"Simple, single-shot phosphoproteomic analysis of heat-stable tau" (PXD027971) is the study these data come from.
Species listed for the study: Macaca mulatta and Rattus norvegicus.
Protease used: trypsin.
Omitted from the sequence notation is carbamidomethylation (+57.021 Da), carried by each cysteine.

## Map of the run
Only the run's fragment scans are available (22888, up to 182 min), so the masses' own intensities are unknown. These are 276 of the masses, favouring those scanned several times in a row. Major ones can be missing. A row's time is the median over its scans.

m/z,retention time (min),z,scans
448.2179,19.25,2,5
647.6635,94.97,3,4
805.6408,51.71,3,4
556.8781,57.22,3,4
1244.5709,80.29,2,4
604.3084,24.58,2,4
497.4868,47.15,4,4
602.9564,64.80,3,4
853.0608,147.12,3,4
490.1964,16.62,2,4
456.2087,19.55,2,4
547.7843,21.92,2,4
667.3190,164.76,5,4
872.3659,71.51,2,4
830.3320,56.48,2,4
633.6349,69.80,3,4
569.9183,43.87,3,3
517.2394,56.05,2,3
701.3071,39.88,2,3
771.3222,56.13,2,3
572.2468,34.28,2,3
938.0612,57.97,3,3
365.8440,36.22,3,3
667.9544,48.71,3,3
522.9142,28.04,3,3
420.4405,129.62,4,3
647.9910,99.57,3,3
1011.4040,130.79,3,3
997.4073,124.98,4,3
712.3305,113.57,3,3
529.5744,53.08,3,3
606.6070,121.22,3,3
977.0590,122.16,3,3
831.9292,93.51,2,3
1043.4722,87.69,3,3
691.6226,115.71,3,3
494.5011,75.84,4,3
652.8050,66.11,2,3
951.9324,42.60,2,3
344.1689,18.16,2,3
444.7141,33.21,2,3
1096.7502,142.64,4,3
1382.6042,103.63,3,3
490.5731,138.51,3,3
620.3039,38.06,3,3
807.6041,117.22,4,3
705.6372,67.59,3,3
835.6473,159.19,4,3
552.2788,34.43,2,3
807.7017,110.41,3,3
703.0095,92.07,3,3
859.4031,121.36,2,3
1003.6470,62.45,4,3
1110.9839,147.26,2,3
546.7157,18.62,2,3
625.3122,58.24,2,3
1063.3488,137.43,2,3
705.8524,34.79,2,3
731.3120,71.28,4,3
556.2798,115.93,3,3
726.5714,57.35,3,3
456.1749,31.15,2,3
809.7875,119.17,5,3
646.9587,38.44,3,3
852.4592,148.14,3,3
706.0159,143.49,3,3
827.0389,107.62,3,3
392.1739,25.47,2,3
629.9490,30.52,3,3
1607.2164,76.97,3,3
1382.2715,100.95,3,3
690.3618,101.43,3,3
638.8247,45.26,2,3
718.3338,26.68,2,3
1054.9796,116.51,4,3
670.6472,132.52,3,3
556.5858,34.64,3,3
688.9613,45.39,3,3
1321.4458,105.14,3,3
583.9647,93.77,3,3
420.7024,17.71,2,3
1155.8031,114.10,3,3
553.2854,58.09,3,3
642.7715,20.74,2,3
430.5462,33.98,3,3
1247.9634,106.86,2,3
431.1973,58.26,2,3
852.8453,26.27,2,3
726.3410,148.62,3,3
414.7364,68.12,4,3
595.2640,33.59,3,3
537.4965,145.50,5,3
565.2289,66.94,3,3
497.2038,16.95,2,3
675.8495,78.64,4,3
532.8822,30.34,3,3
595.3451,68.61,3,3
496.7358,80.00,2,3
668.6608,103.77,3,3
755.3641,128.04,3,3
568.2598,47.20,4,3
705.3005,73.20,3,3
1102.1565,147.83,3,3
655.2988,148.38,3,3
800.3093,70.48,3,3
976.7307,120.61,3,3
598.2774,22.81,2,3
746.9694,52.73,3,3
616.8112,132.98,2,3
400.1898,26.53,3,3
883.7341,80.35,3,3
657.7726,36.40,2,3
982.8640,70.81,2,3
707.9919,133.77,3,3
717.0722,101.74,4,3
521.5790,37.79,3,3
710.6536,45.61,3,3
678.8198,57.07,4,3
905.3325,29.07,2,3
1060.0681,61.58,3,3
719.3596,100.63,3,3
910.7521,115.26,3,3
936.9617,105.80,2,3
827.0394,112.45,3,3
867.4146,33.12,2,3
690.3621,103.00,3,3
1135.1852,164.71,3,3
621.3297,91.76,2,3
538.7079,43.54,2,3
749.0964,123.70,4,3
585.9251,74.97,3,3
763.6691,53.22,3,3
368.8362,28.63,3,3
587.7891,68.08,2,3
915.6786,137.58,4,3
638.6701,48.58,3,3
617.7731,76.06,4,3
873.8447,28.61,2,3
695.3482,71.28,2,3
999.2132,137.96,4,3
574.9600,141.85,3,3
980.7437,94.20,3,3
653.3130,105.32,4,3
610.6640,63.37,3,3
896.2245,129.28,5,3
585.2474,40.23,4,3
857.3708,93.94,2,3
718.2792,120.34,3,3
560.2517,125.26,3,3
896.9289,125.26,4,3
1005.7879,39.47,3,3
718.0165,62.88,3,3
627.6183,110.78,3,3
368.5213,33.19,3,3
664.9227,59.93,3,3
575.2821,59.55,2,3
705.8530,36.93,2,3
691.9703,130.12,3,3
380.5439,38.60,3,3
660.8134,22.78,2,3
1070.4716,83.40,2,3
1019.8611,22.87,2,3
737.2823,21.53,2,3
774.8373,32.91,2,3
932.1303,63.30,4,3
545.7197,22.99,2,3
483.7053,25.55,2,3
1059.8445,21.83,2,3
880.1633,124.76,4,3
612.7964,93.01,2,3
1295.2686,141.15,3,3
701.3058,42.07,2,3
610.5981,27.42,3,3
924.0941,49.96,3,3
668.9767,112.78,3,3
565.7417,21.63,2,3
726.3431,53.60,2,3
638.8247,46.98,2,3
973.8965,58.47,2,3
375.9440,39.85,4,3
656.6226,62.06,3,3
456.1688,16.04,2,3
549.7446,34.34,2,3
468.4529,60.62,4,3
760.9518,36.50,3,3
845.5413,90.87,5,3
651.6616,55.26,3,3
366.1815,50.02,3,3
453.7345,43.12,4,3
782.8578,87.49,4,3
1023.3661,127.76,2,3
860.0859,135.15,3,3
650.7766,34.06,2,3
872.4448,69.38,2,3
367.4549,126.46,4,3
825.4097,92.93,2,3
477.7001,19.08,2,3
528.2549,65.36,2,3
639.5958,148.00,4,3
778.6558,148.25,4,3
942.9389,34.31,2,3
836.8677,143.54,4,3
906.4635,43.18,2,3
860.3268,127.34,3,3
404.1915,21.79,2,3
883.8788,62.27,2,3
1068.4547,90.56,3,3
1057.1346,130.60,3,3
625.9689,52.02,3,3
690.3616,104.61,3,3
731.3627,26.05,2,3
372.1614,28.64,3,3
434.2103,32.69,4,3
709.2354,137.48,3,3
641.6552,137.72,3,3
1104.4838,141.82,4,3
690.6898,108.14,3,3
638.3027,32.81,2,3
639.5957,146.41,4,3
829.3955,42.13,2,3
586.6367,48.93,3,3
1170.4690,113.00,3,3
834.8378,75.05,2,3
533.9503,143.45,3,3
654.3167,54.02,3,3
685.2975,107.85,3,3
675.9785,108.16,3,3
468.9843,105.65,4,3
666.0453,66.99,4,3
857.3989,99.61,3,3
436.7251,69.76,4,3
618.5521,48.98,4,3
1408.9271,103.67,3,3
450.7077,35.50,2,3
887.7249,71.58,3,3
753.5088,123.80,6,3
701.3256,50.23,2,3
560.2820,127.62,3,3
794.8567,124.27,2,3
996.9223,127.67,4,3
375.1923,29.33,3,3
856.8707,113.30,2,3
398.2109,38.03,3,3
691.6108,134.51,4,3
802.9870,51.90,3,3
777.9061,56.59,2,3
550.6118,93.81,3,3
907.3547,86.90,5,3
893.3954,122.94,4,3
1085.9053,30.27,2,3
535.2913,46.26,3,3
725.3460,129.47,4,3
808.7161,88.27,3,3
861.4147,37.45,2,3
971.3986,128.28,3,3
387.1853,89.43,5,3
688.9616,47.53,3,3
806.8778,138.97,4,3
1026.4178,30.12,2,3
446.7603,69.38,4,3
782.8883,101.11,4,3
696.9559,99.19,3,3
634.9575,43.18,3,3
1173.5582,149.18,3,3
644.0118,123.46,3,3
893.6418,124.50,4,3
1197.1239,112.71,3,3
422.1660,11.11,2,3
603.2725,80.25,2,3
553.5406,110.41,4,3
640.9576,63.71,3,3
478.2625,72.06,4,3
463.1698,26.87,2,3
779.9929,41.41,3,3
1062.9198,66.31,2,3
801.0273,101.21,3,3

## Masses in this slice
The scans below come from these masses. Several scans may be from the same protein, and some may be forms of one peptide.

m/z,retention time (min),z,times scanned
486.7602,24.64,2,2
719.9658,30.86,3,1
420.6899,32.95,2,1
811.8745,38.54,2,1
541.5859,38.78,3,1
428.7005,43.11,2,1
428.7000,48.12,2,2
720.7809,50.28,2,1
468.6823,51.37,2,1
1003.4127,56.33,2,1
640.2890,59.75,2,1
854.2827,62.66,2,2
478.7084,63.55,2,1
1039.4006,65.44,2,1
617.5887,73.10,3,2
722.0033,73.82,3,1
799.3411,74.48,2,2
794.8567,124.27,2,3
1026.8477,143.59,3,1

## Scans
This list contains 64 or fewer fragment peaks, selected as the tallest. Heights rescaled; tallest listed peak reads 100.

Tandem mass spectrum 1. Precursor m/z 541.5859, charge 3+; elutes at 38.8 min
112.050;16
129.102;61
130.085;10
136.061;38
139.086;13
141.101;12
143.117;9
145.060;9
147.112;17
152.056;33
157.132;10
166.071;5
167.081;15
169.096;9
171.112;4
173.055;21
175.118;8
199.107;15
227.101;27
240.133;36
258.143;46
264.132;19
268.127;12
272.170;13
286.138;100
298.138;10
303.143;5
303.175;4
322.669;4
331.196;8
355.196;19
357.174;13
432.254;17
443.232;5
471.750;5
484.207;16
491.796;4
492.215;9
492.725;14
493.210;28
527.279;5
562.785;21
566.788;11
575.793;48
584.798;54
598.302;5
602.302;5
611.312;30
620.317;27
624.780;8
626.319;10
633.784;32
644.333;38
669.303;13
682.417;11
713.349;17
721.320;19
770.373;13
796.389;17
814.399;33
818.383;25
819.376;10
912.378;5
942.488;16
Best candidate: DGLAPEKTS(+79.97)PDREK
Confidence: 0.98
What each peak is: 129.102 y1-H2O, 130.085 y1-NH3, 141.101 int AP-CO, 143.117 int GL-CO, 145.060 a2, 147.112 y1, 169.096 int AP, 171.112 int GL, 173.055 b2, 199.107 int PE-CO, 227.101 int PE, 258.143 a3, 268.127 b3-H2O, 286.138 b3, 298.138 int APE, 322.669 y5²⁺, 355.196 int PEK, 357.174 b4, 432.254 y3, 471.750 y8-H3PO4²⁺, 584.798 y10-H3PO4²⁺, 620.317 y11-H3PO4²⁺, 624.780 y10-H2O²⁺, 626.319 y5-H2O, 633.784 y10²⁺, 644.333 y5, 669.303 y11²⁺, 713.349 y6-H3PO4, 814.399 y7-H3PO4, 912.378 y7, 942.488 y8-H3PO4

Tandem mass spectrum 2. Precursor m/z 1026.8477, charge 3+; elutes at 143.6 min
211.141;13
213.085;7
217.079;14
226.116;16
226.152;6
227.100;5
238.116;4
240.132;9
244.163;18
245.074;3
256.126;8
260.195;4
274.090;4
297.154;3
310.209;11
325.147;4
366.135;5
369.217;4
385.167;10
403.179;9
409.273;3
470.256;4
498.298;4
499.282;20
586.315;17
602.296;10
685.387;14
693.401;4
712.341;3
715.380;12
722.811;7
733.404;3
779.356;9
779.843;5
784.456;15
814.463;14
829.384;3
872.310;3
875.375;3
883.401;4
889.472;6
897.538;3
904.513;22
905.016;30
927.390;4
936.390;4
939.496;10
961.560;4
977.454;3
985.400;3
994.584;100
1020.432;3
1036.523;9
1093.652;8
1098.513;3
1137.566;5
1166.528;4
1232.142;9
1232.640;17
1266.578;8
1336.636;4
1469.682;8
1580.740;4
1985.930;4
Best candidate: SVSEINS(+79.97)DDELPGRGYALVPIVVSPSAPK isolated at M+2
Confidence: 0.55
Runners-up: SVSEIN(+0.98)S(+79.97)DDELPGRGYALVPIVVSPSAPK isolated at M+1, 0.30
Deamidation and a 13C precursor both add about 1 Da.
What each peak is (top candidate): 211.141 int LP, 217.079 int SE, 226.152 y2-H2O, 244.163 y2, 245.074 int DE, 256.126 b3-H2O, 310.209 int LVP, 385.167 b4-H2O, 403.179 b4, 499.282 y5, 586.315 y6, 602.296 int PGRGYA, 685.387 y7, 784.456 y8, 897.538 y9, 904.513 y18²⁺, 905.016 y18²⁺ iso1, 994.584 y10, 1093.652 y11, 1232.142 y24-H3PO4²⁺, 1232.640 y24-H3PO4²⁺ iso1

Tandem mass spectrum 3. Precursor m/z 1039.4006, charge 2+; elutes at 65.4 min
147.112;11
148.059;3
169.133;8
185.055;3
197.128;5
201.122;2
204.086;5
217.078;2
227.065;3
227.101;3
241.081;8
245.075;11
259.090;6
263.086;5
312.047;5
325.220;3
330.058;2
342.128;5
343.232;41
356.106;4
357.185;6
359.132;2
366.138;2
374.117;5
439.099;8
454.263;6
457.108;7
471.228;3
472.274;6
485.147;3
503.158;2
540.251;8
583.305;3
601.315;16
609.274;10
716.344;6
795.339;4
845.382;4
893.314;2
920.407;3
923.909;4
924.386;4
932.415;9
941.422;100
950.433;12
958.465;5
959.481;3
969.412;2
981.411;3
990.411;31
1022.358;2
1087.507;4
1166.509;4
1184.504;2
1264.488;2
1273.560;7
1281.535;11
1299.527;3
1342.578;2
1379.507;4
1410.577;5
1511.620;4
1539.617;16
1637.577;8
Best candidate: AERGGS(+79.97)S(+79.97)GEELEDEEPVK
Confidence: 0.99
What each peak is: 147.112 y1, 325.220 y3-H2O, 343.232 y3, 356.106 int EDE-H2O, 357.185 b3, 374.117 int EDE, 454.263 y4-H2O, 471.228 b5, 472.274 y4, 503.158 int EDEE, 540.251 b6-H3PO4, 583.305 y5-H2O, 601.315 y5, 716.344 y6, 845.382 y7, 893.314 b9-H3PO4, 958.465 y8, 990.411 parent-H3PO4²⁺, 1022.358 b10-H3PO4, 1087.507 y9, 1264.488 b12-H3PO4, 1273.560 y11, 1342.578 y12-H3PO4, 1379.507 b13-H3PO4, 1637.577 b15-H3PO4

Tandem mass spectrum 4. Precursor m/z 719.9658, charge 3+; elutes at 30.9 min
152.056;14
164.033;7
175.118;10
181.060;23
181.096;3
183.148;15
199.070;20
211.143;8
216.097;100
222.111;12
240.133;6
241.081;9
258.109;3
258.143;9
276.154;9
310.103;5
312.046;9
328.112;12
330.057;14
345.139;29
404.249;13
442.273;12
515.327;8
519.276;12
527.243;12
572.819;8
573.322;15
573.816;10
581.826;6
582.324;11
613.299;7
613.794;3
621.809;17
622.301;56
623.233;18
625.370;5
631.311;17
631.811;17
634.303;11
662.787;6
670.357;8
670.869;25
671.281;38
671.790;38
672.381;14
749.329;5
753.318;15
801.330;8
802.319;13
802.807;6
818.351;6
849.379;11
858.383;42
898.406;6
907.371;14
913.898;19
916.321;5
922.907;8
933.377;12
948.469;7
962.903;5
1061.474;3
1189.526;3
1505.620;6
Best candidate: SQEPISNDQKDS(+79.97)DDDKEK
Confidence: 0.99
What each peak is: 199.070 b2-NH3, 216.097 b2, 258.143 y2-H2O, 276.154 y2, 328.112 b3-NH3, 345.139 b3, 404.249 y3, 519.276 y4, 527.243 int PISND, 634.303 y5, 749.329 y6, 753.318 y13-H3PO4²⁺, 818.351 y7-H3PO4, 858.383 y15-H3PO4²⁺, 907.371 y15²⁺, 916.321 y7, 922.907 y16-H3PO4²⁺, 933.377 y8-H3PO4, 1061.474 y9-H3PO4, 1189.526 y10-H3PO4, 1505.620 y13-H3PO4

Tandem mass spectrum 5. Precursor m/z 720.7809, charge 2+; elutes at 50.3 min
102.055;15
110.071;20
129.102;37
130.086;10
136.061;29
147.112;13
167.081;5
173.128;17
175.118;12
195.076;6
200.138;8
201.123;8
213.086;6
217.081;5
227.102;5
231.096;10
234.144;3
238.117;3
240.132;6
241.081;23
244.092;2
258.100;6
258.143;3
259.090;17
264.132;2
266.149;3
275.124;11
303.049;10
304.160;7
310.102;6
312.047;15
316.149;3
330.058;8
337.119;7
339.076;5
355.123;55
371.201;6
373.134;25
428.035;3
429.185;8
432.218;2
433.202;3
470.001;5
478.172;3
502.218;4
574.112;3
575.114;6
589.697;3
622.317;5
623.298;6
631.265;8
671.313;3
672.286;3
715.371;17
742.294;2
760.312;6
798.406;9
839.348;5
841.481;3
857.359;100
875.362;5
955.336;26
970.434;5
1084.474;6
Best candidate: EENLPEES(+79.97)EER
Confidence: 0.99
What each peak is: 102.055 a1, 175.118 y1, 227.102 int PE, 231.096 a2, 241.081 b2-H2O, 244.092 int EN, 259.090 b2, 304.160 y2, 355.123 b3-H2O, 373.134 b3, 429.185 y7-H3PO4²⁺, 433.202 y3, 478.172 y7²⁺, 502.218 y4-H3PO4, 631.265 y5-H3PO4, 760.312 y6-H3PO4, 857.359 y7-H3PO4, 955.336 y7, 970.434 y8-H3PO4

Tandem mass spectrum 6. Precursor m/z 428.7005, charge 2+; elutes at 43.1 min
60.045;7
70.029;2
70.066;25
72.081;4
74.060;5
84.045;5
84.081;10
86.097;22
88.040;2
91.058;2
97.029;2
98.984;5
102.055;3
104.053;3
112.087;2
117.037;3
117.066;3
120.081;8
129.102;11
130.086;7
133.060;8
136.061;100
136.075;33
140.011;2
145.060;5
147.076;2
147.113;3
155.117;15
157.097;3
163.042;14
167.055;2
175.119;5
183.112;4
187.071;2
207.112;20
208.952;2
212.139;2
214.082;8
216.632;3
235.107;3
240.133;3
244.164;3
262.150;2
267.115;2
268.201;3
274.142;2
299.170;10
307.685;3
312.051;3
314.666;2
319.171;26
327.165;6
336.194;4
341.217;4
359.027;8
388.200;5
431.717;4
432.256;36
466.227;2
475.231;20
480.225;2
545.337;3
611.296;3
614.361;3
Best candidate: SGS(+79.97)IIGSR
Confidence: 0.99
What each peak is: 60.045 a1, 86.097 imm(L/I), 112.087 imm(R-NH3), 117.066 a2, 145.060 b2, 175.119 y1, 214.082 b3-H3PO4, 216.632 y4²⁺, 262.150 y2, 307.685 y6-H3PO4²⁺, 319.171 y3, 327.165 b4-H3PO4, 336.194 y7-H3PO4²⁺, 432.256 y4, 545.337 y5, 614.361 y6-H3PO4

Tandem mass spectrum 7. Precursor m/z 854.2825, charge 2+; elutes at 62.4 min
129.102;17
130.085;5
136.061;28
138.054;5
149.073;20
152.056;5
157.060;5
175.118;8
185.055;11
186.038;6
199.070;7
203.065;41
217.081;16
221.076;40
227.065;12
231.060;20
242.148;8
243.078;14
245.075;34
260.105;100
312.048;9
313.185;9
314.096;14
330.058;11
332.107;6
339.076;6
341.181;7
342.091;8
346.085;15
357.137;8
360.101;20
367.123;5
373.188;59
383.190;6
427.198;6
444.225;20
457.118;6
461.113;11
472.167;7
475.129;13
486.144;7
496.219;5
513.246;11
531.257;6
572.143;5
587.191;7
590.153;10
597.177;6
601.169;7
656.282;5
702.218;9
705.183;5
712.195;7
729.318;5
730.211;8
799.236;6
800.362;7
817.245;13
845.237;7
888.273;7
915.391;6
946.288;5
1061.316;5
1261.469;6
Best candidate: MQLASES(+79.97)ADDDDEDS
Confidence: 0.95
What each peak is: 203.065 y2-H2O, 221.076 y2, 243.078 b2-NH3, 260.105 b2, 313.185 int QLA, 332.107 y3-H2O, 342.091 int DDE-H2O, 346.085 int DDD, 360.101 int DDE, 373.188 b3, 427.198 b4-NH3, 444.225 b4, 461.113 int DDDD, 475.129 int DDDE, 513.246 b5-H2O, 531.257 b5, 729.318 b7-H3PO4, 800.362 b8-H3PO4, 915.391 b9-H3PO4

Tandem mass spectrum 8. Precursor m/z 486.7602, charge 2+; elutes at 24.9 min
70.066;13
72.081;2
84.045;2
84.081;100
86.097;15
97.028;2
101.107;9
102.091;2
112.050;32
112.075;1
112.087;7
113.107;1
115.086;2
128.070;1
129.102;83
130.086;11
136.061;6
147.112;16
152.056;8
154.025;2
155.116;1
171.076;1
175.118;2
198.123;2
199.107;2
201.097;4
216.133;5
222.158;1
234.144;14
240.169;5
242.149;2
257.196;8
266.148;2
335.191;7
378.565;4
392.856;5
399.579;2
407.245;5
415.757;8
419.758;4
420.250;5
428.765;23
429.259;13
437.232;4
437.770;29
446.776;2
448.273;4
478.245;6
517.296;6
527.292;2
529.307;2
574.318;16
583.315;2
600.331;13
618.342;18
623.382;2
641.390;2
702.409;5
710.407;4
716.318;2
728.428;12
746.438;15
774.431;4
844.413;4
Best candidate: KKTS(+79.97)LTSK
Confidence: 0.95
Runners-up: KKT(+79.97)SLTSK, 0.05
The doubt is over which residue is modified.
What each peak is (top candidate): 84.081 imm(K-NH3), 86.097 imm(L/I), 101.107 a1, 129.102 y1-H2O, 130.086 y1-NH3, 147.112 y1, 216.133 y2-H2O, 234.144 y2, 240.169 b2-NH3, 257.196 b2, 335.191 y3, 437.770 parent-H3PO4²⁺, 448.273 y4, 478.245 parent-NH3²⁺, 517.296 y5-H3PO4, 618.342 y6-H3PO4, 641.390 b6-H3PO4, 716.318 y6, 728.428 b7-H3PO4, 746.438 y7-H3PO4, 844.413 y7

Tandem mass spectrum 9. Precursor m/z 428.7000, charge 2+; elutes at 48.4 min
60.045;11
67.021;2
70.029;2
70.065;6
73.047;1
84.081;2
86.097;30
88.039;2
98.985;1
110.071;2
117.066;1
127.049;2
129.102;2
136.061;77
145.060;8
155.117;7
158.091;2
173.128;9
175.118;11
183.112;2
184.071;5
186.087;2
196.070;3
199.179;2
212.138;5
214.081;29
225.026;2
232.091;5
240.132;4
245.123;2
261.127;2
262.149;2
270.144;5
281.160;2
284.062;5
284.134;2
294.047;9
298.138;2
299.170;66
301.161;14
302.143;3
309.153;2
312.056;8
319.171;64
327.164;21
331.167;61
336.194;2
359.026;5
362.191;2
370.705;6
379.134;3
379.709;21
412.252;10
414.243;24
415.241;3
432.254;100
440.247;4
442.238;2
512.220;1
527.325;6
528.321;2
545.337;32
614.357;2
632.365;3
The same precursor as scan 6, but 5 min later. Shared peaks include that scan's b2, y1, y2, y3, y4 and y5.
Best candidate: SGS(+79.97)IIGSR
Confidence: 0.70
Runners-up: S(+79.97)GSIIGSR, 0.30
The doubt is over which residue is modified.
What each peak is (top candidate): 60.045 a1, 86.097 imm(L/I), 117.066 a2, 127.049 b2-H2O, 145.060 b2, 158.091 y1-NH3, 175.118 y1, 214.081 b3-H3PO4, 225.026 int GS(+79.97), 245.123 y2-NH3, 262.149 y2, 284.062 a3, 294.047 b3-H2O, 301.161 y3-H2O, 302.143 y3-NH3, 312.056 b3, 319.171 y3, 327.164 b4-H3PO4, 336.194 y7-H3PO4²⁺, 379.709 parent-H3PO4²⁺, 414.243 y4-H2O, 432.254 y4, 440.247 b5-H3PO4, 527.325 y5-H2O, 545.337 y5, 614.357 y6-H3PO4

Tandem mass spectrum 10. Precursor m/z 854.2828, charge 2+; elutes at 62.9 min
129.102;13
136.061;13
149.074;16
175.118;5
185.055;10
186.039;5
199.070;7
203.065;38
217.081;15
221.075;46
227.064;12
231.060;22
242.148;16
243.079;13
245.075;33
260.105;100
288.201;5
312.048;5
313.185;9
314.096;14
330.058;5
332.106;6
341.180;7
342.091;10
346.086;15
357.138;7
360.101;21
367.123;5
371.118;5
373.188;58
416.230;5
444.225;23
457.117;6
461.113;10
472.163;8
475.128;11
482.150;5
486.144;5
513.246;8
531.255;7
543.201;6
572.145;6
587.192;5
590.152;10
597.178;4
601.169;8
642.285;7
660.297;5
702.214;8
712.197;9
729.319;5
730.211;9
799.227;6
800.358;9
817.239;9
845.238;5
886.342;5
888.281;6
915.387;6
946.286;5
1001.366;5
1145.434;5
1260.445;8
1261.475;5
The same precursor as scan 7. The peaks in common include that scan's b2, b3, b4, b5 and y2.
Best candidate: MQLASES(+79.97)ADDDDEDS
Confidence: 0.98
What each peak is: 199.070 int SE-H2O, 203.065 y2-H2O, 217.081 int SE, 221.075 y2, 227.064 int DE-H2O, 231.060 int DD, 242.148 int QL, 243.079 b2-NH3, 245.075 int DE, 260.105 b2, 313.185 int QLA, 332.106 y3-H2O, 342.091 int DDE-H2O, 346.086 int DDD, 360.101 int DDE, 373.188 b3, 416.230 a4, 444.225 b4, 461.113 int DDDD, 475.128 int DDDE, 513.246 b5-H2O, 531.255 b5, 642.285 b6-H2O, 660.297 b6, 729.319 b7-H3PO4, 800.358 b8-H3PO4, 915.387 b9-H3PO4, 1145.434 b11-H3PO4

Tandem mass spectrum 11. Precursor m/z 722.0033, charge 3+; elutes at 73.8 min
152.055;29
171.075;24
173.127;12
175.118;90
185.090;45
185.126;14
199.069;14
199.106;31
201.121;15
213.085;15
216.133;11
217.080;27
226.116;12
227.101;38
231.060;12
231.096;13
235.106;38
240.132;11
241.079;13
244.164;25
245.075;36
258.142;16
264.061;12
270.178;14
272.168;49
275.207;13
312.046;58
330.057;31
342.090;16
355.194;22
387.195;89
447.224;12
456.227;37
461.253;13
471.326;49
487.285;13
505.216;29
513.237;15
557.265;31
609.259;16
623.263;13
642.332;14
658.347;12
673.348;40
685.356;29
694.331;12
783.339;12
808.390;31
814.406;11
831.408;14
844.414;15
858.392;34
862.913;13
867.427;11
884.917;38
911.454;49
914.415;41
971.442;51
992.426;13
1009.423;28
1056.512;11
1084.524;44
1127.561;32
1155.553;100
Best candidate: (+42.01)-AAIDTERDGLAPEKTS(+79.97)PDR
Confidence: 0.95
What each peak is: 175.118 y1, 185.090 b2, 185.126 int AI, 199.069 int DT-H2O, 199.106 int PE-CO, 213.085 int PD, 217.080 int DT, 227.101 int PE, 231.096 int TE, 240.132 int EK-H2O, 258.142 int EK, 270.178 a3, 355.194 int PEK, 387.195 y3, 456.227 y8-H3PO4²⁺, 505.216 y8²⁺, 557.265 y5-H3PO4, 685.356 y6-H3PO4, 783.339 y6, 814.406 y7-H3PO4, 884.917 y16-H3PO4²⁺, 911.454 y8-H3PO4, 914.415 b8, 971.442 b9, 1009.423 y8, 1084.524 b10, 1127.561 a11, 1155.553 b11

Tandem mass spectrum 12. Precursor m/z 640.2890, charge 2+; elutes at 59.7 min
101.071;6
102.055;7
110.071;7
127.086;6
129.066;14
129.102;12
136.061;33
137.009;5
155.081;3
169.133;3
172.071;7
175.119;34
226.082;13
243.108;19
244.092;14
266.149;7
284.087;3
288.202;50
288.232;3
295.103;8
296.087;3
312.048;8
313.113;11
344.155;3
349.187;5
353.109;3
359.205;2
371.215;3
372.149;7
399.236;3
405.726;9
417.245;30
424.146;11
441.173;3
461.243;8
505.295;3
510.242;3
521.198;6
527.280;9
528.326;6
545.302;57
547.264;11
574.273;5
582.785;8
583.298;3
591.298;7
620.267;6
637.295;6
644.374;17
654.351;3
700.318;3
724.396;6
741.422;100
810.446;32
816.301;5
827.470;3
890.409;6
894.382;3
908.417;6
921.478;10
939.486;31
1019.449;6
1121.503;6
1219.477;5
Best candidate: AGNES(+79.97)PVQELR
Confidence: 0.99
What each peak is: 101.071 a2, 102.055 imm(E), 129.066 b2, 172.071 int GN, 175.119 y1, 226.082 b3-NH3, 243.108 b3, 244.092 int NE, 288.202 y2, 344.155 a4, 371.215 y6²⁺, 372.149 b4, 399.236 y3-H2O, 405.726 y7-H3PO4²⁺, 417.245 y3, 441.173 b5-H3PO4, 545.302 y4, 591.298 parent-H3PO4²⁺, 637.295 b7-H3PO4, 644.374 y5, 724.396 y6-NH3, 741.422 y6, 810.446 y7-H3PO4, 890.409 y7-H2O, 908.417 y7, 939.486 y8-H3PO4, 1019.449 y8-H2O

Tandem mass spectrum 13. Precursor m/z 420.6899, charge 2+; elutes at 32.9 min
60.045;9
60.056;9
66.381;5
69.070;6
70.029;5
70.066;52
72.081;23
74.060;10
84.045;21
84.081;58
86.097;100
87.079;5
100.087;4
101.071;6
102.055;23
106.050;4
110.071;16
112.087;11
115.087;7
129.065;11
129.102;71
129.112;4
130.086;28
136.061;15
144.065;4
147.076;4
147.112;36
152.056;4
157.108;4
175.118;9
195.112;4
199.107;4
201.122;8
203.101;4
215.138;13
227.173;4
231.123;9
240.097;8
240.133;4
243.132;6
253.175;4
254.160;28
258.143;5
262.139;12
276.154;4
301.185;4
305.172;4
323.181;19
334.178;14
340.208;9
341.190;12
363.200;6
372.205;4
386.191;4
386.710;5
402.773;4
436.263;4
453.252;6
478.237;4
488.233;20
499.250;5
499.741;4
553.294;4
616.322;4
Best candidate: unknown

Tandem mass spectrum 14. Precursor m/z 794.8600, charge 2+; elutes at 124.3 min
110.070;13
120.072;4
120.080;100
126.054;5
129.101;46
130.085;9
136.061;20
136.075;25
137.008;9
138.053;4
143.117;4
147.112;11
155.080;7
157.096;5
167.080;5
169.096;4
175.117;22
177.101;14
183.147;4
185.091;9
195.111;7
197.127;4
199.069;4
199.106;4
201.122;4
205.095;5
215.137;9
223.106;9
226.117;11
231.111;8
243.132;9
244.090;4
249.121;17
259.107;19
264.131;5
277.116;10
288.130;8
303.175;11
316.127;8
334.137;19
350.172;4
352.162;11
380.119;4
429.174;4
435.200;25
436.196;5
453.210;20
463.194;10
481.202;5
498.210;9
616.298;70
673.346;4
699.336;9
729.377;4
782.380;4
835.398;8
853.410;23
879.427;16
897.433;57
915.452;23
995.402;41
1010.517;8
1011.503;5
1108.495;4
Best candidate: EFGFLPTT(+79.97)PSEQR
Confidence: 0.98
What each peak is: 120.080 imm(F), 157.096 int PS-CO, 167.080 int PS-H2O, 175.117 y1, 177.101 int FG-CO, 185.091 int PS, 199.106 int PT, 205.095 int FG, 249.121 a2, 259.107 b2-H2O, 277.116 b2, 303.175 y2, 316.127 b3-H2O, 334.137 b3, 350.172 y6-H3PO4²⁺, 352.162 int FGF, 380.119 int PTT(+79.97), 453.210 a4, 463.194 b4-H2O, 481.202 b4, 498.210 y8²⁺, 616.298 y5, 699.336 y6-H3PO4, 897.433 y8-H3PO4, 995.402 y8, 1010.517 y9-H3PO4, 1108.495 y9

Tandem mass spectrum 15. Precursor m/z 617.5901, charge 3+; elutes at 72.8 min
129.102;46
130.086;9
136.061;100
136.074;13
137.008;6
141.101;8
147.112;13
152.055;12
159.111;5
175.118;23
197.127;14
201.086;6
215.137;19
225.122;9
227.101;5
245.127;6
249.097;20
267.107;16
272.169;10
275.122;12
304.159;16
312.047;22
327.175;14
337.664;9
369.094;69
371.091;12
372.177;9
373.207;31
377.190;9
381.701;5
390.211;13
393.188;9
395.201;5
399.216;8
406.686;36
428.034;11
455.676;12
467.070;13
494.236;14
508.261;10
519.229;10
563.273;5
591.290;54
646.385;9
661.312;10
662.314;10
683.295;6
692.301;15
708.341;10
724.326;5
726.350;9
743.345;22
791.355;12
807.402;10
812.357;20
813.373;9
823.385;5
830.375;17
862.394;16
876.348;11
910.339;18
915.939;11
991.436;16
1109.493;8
Best candidate: EHKPFSVSS(+79.97)T(+79.97)PTMSR
Confidence: 0.55
Runners-up: EHKPFSVS(+79.97)ST(+79.97)PTMSR, 0.35; EHKPFSVS(+79.97)S(+79.97)TPTMSR, 0.10
The doubt is over which residue is modified.
What each peak is (top candidate): 175.118 y1, 249.097 b2-H2O, 267.107 b2, 337.664 y6-H3PO4²⁺, 377.190 b3-H2O, 393.188 y3, 395.201 b3, 494.236 y4, 591.290 y5, 708.341 b6-H2O, 726.350 b6, 807.402 b7-H2O

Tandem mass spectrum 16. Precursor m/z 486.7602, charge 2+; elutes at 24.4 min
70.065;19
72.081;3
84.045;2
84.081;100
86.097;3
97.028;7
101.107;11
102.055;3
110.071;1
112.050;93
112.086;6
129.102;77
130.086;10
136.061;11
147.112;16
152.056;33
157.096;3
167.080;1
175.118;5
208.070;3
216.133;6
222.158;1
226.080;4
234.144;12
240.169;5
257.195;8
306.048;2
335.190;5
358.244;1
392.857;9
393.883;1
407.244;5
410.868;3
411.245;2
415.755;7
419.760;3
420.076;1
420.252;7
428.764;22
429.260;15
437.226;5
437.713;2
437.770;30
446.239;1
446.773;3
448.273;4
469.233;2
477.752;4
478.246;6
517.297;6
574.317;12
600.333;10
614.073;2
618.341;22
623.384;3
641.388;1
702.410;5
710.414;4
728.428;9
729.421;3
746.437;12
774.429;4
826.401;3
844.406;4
The same precursor as scan 8. The peaks in common include that scan's b2, y1, y2, y3, y4 and y7.
Best candidate: KKTS(+79.97)LTSK
Confidence: 0.98
What each peak is: 84.081 imm(K-NH3), 86.097 imm(L/I), 101.107 a1, 129.102 y1-H2O, 130.086 y1-NH3, 147.112 y1, 216.133 y2-H2O, 234.144 y2, 240.169 b2-NH3, 257.195 b2, 335.190 y3, 358.244 b3, 437.770 parent-H3PO4²⁺, 448.273 y4, 477.752 parent-H2O²⁺, 478.246 parent-NH3²⁺, 517.297 y5-H3PO4, 618.341 y6-H3PO4, 641.388 b6-H3PO4, 728.428 b7-H3PO4, 746.437 y7-H3PO4, 826.401 b7, 844.406 y7

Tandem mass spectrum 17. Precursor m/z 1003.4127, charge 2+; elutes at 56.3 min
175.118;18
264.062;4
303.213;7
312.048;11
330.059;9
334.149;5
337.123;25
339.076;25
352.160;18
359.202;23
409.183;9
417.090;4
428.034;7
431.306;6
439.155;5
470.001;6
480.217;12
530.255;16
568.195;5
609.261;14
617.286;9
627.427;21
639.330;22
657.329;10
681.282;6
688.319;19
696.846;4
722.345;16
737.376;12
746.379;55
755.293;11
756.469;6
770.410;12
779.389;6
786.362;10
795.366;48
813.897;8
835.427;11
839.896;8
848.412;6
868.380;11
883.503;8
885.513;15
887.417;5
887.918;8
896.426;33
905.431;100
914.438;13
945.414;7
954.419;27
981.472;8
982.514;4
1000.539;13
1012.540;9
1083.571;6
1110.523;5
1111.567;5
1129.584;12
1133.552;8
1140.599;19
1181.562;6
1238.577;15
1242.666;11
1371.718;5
Best candidate: GGS(+79.97)S(+79.97)GEELEDEEPVKKR
Confidence: 0.99
What each peak is: 175.118 y1, 303.213 y2, 431.306 y3, 627.427 y5, 756.469 y6, 779.389 y13²⁺, 813.897 y14-H3PO4²⁺, 885.513 y7, 954.419 parent-H3PO4²⁺, 1000.539 y8, 1111.567 y9-H2O, 1129.584 y9, 1242.666 y10, 1371.718 y11

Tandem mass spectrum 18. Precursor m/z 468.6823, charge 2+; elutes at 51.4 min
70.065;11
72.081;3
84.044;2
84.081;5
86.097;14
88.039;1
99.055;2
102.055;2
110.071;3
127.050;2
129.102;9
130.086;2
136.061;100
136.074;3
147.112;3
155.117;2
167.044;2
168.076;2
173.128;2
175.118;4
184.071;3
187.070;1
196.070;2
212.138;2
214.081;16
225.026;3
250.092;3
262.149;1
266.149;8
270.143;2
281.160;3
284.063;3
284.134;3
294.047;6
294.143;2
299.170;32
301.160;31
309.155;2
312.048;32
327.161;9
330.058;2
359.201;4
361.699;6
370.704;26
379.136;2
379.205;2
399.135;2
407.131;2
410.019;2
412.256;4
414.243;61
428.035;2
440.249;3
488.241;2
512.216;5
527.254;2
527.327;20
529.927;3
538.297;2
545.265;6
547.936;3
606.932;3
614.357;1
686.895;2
Relative to scan 6, this peptide measures about 79.96 Da heavier. The peaks in common include that scan's y1. Moved by the same mass: scan 6's b2 to 225.026, y3 to 399.135, y4 to 512.216.
Best candidate: S(+79.97)GSIIGS(+79.97)R
Confidence: 0.98
What each peak is: 86.097 imm(L/I), 127.050 b2-H3PO4, 175.118 y1, 214.081 b3-H3PO4, 225.026 b2, 284.063 a3, 294.047 b3-H2O, 301.160 y3-H3PO4, 327.161 b4-H3PO4, 399.135 y3, 407.131 b4-H2O, 414.243 y4-H3PO4, 440.249 b5-H3PO4, 512.216 y4, 527.327 y5-H3PO4, 614.357 y6-H3PO4

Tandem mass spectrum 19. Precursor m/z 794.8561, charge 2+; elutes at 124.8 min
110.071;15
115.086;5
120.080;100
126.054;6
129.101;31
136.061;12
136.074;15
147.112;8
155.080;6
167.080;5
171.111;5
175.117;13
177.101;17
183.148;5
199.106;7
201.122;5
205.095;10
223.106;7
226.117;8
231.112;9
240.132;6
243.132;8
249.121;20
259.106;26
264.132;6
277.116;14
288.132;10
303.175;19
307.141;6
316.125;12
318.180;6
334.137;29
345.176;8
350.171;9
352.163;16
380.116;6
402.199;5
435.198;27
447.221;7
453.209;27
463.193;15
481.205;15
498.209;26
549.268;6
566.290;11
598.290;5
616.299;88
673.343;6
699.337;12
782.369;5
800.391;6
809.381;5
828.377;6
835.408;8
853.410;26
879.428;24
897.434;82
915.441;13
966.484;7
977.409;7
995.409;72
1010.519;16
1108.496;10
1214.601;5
Same precursor as scan 14. Recurring here: that scan's b3, b4, y1, y2, y5, y8, y8²⁺ and y9.
Best candidate: EFGFLPTT(+79.97)PSEQR
Confidence: 0.98
What each peak is: 120.080 imm(F), 171.111 int PT-CO, 175.117 y1, 177.101 int FG-CO, 199.106 int PT, 205.095 int FG, 249.121 a2, 259.106 b2-H2O, 277.116 b2, 303.175 y2, 316.125 b3-H2O, 318.180 int GFL, 334.137 b3, 350.171 y6-H3PO4²⁺, 352.163 int FGF, 380.116 int PTT(+79.97), 453.209 a4, 463.193 b4-H2O, 481.205 b4, 498.209 y8²⁺, 598.290 y5-H2O, 616.299 y5, 699.337 y6-H3PO4, 800.391 y7-H3PO4, 897.434 y8-H3PO4, 977.409 y8-H2O, 995.409 y8, 1010.519 y9-H3PO4, 1108.496 y9, 1214.601 y11-H3PO4

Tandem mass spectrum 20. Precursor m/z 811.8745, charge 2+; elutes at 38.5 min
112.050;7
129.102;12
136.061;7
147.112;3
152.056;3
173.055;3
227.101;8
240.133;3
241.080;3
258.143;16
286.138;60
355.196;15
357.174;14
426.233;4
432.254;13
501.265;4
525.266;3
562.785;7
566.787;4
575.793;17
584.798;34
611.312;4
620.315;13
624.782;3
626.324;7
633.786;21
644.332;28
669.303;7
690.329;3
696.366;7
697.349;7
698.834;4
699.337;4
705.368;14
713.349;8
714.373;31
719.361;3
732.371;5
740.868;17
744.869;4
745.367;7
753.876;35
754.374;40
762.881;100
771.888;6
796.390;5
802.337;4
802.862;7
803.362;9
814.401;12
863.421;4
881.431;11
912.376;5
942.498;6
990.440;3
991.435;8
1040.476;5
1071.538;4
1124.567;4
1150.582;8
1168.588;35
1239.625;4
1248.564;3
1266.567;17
Same neutral mass as scan 1, at another charge and at about the same time. Shared peaks include that scan's b3, b4, y1, y3, y5, y7, y10²⁺ and y11²⁺.
Best candidate: DGLAPEKTS(+79.97)PDREK
Confidence: 0.98
What each peak is: 129.102 y1-H2O, 147.112 y1, 173.055 b2, 227.101 int PE, 258.143 a3, 286.138 b3, 355.196 int PEK, 357.174 b4, 426.233 int APEK, 432.254 y3, 584.798 y10-H3PO4²⁺, 620.315 y11-H3PO4²⁺, 624.782 y10-H2O²⁺, 626.324 y5-H2O, 633.786 y10²⁺, 644.332 y5, 669.303 y11²⁺, 705.368 y13-H3PO4²⁺, 713.349 y6-H3PO4, 762.881 parent-H3PO4²⁺, 802.862 parent-H2O²⁺, 803.362 parent-NH3²⁺, 814.401 y7-H3PO4, 881.431 b9-H3PO4, 912.376 y7, 942.498 y8-H3PO4, 1040.476 y8, 1071.538 y9-H3PO4, 1168.588 y10-H3PO4, 1239.625 y11-H3PO4, 1248.564 y10-H2O, 1266.567 y10

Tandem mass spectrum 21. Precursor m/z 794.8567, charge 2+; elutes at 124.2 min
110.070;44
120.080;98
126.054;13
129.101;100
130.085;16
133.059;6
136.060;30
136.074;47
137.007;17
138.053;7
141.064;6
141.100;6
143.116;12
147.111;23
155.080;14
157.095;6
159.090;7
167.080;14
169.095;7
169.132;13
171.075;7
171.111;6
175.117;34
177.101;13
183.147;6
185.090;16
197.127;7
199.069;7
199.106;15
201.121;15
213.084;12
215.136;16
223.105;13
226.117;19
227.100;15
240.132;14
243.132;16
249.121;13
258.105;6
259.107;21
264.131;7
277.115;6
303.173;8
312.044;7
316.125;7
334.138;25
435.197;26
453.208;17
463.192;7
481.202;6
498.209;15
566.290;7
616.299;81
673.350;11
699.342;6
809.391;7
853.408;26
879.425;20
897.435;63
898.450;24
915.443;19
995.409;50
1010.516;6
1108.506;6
The same precursor as scan 19. Shared peaks include scan 19's b2, b3, b4, y1, y2, y5, y8 and y8²⁺.
Best candidate: EFGFLPTT(+79.97)PSEQR
Confidence: 0.95
What each peak is: 120.080 imm(F), 175.117 y1, 249.121 a2, 259.107 b2-H2O, 277.115 b2, 303.173 y2, 316.125 b3-H2O, 334.138 b3, 453.208 a4, 463.192 b4-H2O, 481.202 b4, 498.209 y8²⁺, 616.299 y5, 699.342 y6-H3PO4, 897.435 y8-H3PO4, 995.409 y8, 1010.516 y9-H3PO4

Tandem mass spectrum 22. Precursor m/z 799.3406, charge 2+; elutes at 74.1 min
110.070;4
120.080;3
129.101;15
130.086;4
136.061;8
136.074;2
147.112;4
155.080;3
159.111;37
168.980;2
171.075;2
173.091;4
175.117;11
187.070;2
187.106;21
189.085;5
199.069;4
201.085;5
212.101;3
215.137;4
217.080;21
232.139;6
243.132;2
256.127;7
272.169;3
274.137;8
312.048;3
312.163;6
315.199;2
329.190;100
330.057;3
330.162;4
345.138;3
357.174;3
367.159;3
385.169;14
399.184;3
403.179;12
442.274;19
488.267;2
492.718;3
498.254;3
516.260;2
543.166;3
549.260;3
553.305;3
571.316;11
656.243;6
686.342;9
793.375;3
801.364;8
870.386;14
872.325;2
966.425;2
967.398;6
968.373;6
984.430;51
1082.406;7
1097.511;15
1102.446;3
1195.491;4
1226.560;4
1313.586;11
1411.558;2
Best candidate: SVSEINS(+79.97)DDELPGR
Confidence: 0.99
What each peak is: 155.080 int PG, 159.111 a2, 175.117 y1, 187.106 b2, 189.085 int SE-CO, 199.069 int SE-H2O, 215.137 int EI-CO, 217.080 int SE, 232.139 y2, 243.132 int EI, 256.127 b3-H2O, 274.137 b3, 312.163 y3-NH3, 329.190 y3, 330.162 int SEI, 357.174 int EIN, 385.169 b4-H2O, 403.179 b4, 442.274 y4, 488.267 a5, 492.718 y9-H3PO4²⁺, 498.254 b5-H2O, 516.260 b5, 549.260 y10-H3PO4²⁺, 553.305 y5-H2O, 571.316 y5, 686.342 y6, 801.364 y7, 870.386 y8-H3PO4, 968.373 y8, 984.430 y9-H3PO4, 1082.406 y9, 1097.511 y10-H3PO4, 1195.491 y10, 1226.560 y11-H3PO4, 1313.586 y12-H3PO4, 1411.558 y12

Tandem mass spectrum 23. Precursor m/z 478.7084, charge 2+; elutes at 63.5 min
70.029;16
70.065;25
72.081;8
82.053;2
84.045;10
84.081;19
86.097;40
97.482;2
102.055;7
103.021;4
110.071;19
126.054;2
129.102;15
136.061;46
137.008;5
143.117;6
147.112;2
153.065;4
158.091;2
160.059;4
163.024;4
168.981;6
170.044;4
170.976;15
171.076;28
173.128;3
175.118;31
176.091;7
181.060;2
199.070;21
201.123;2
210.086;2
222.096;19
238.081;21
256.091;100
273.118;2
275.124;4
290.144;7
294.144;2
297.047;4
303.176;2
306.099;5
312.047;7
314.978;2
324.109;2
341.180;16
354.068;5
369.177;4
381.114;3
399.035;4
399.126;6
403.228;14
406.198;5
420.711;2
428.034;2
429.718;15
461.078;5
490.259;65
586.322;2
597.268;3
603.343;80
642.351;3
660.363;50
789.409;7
Best candidate: S(+79.97)EGLSLDR
Confidence: 0.99
What each peak is: 84.045 imm(E-H2O), 86.097 imm(L/I), 102.055 imm(E), 158.091 y1-NH3, 173.128 int LS-CO, 175.118 y1, 199.070 b2-H3PO4, 201.123 int LS, 256.091 b3-H3PO4, 273.118 y2-NH3, 290.144 y2, 297.047 b2, 354.068 b3, 369.177 b4-H3PO4, 403.228 y3, 429.718 parent-H3PO4²⁺, 490.259 y4, 586.322 y5-NH3, 603.343 y5, 642.351 y6-H2O, 660.363 y6, 789.409 y7

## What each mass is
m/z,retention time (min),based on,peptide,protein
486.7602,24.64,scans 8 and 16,KKTS(+79.97)LTSK,Ubap2l
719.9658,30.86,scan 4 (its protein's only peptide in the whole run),SQEPISNDQKDS(+79.97)DDDKEK,Mtdh (rests on one peptide)
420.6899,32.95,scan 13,not assigned,-
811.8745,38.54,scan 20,DGLAPEKTS(+79.97)PDREK,"RCG21720, isoform CRA_b (A6J132)"
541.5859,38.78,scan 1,DGLAPEKTS(+79.97)PDREK,"RCG21720, isoform CRA_b (A6J132)"
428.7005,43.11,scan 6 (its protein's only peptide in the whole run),SGS(+79.97)IIGSR,Srsf7 (rests on one peptide)
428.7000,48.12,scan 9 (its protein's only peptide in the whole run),SGS(+79.97)IIGSR (site uncertain),Srsf7 (rests on one peptide)
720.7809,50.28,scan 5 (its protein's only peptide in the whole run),EENLPEES(+79.97)EER,Golim4 (rests on one peptide)
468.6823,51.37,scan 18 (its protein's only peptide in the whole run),S(+79.97)GSIIGS(+79.97)R,Srsf7 (rests on one peptide)
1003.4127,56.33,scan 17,GGS(+79.97)S(+79.97)GEELEDEEPVKKR,Hdgfl2
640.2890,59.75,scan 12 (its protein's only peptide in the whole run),AGNES(+79.97)PVQELR,Wdr44 (rests on one peptide)
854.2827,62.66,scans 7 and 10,MQLASES(+79.97)ADDDDEDS,Hdgfl2
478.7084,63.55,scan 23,S(+79.97)EGLSLDR,Hdgfl2
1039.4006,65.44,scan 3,AERGGS(+79.97)S(+79.97)GEELEDEEPVK,Hdgfl2
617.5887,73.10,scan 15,EHKPFSVSS(+79.97)T(+79.97)PTMSR (site uncertain),Tmf1
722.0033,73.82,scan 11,(+42.01)-AAIDTERDGLAPEKTS(+79.97)PDR,"RCG21720, isoform CRA_b (A6J132)"
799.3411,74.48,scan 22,SVSEINS(+79.97)DDELPGR,Tmf1
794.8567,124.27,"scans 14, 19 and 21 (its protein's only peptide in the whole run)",EFGFLPTT(+79.97)PSEQR,Stx7 (rests on one peptide)
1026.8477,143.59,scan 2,SVSEINS(+79.97)DDELPGRGYALVPIVVSPSAPK isolated at M+2 (uncertain),Tmf1

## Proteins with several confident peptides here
- Scans 1, 11 and 20: 2 peptides of RCG21720, isoform CRA_b (rCG_21720, A6J132, Rattus norvegicus). These scans cover residues 2-22 of its 248 residues.
- Scans 2, 15 and 22: 3 peptides of TATA element modulatory factor 1 (Tmf1, A0A0G2JZ48, Rattus norvegicus). These scans cover residues 332-360 and 917-931 of its 1095 residues.
- Scans 3, 7, 10, 17 and 23: 4 peptides of Hepatoma-derived growth factor-related protein 2 (Hdgfl2, Q925G1, Rattus norvegicus). These scans cover residues 361-380, 450-457 and 655-669 of its 669 residues.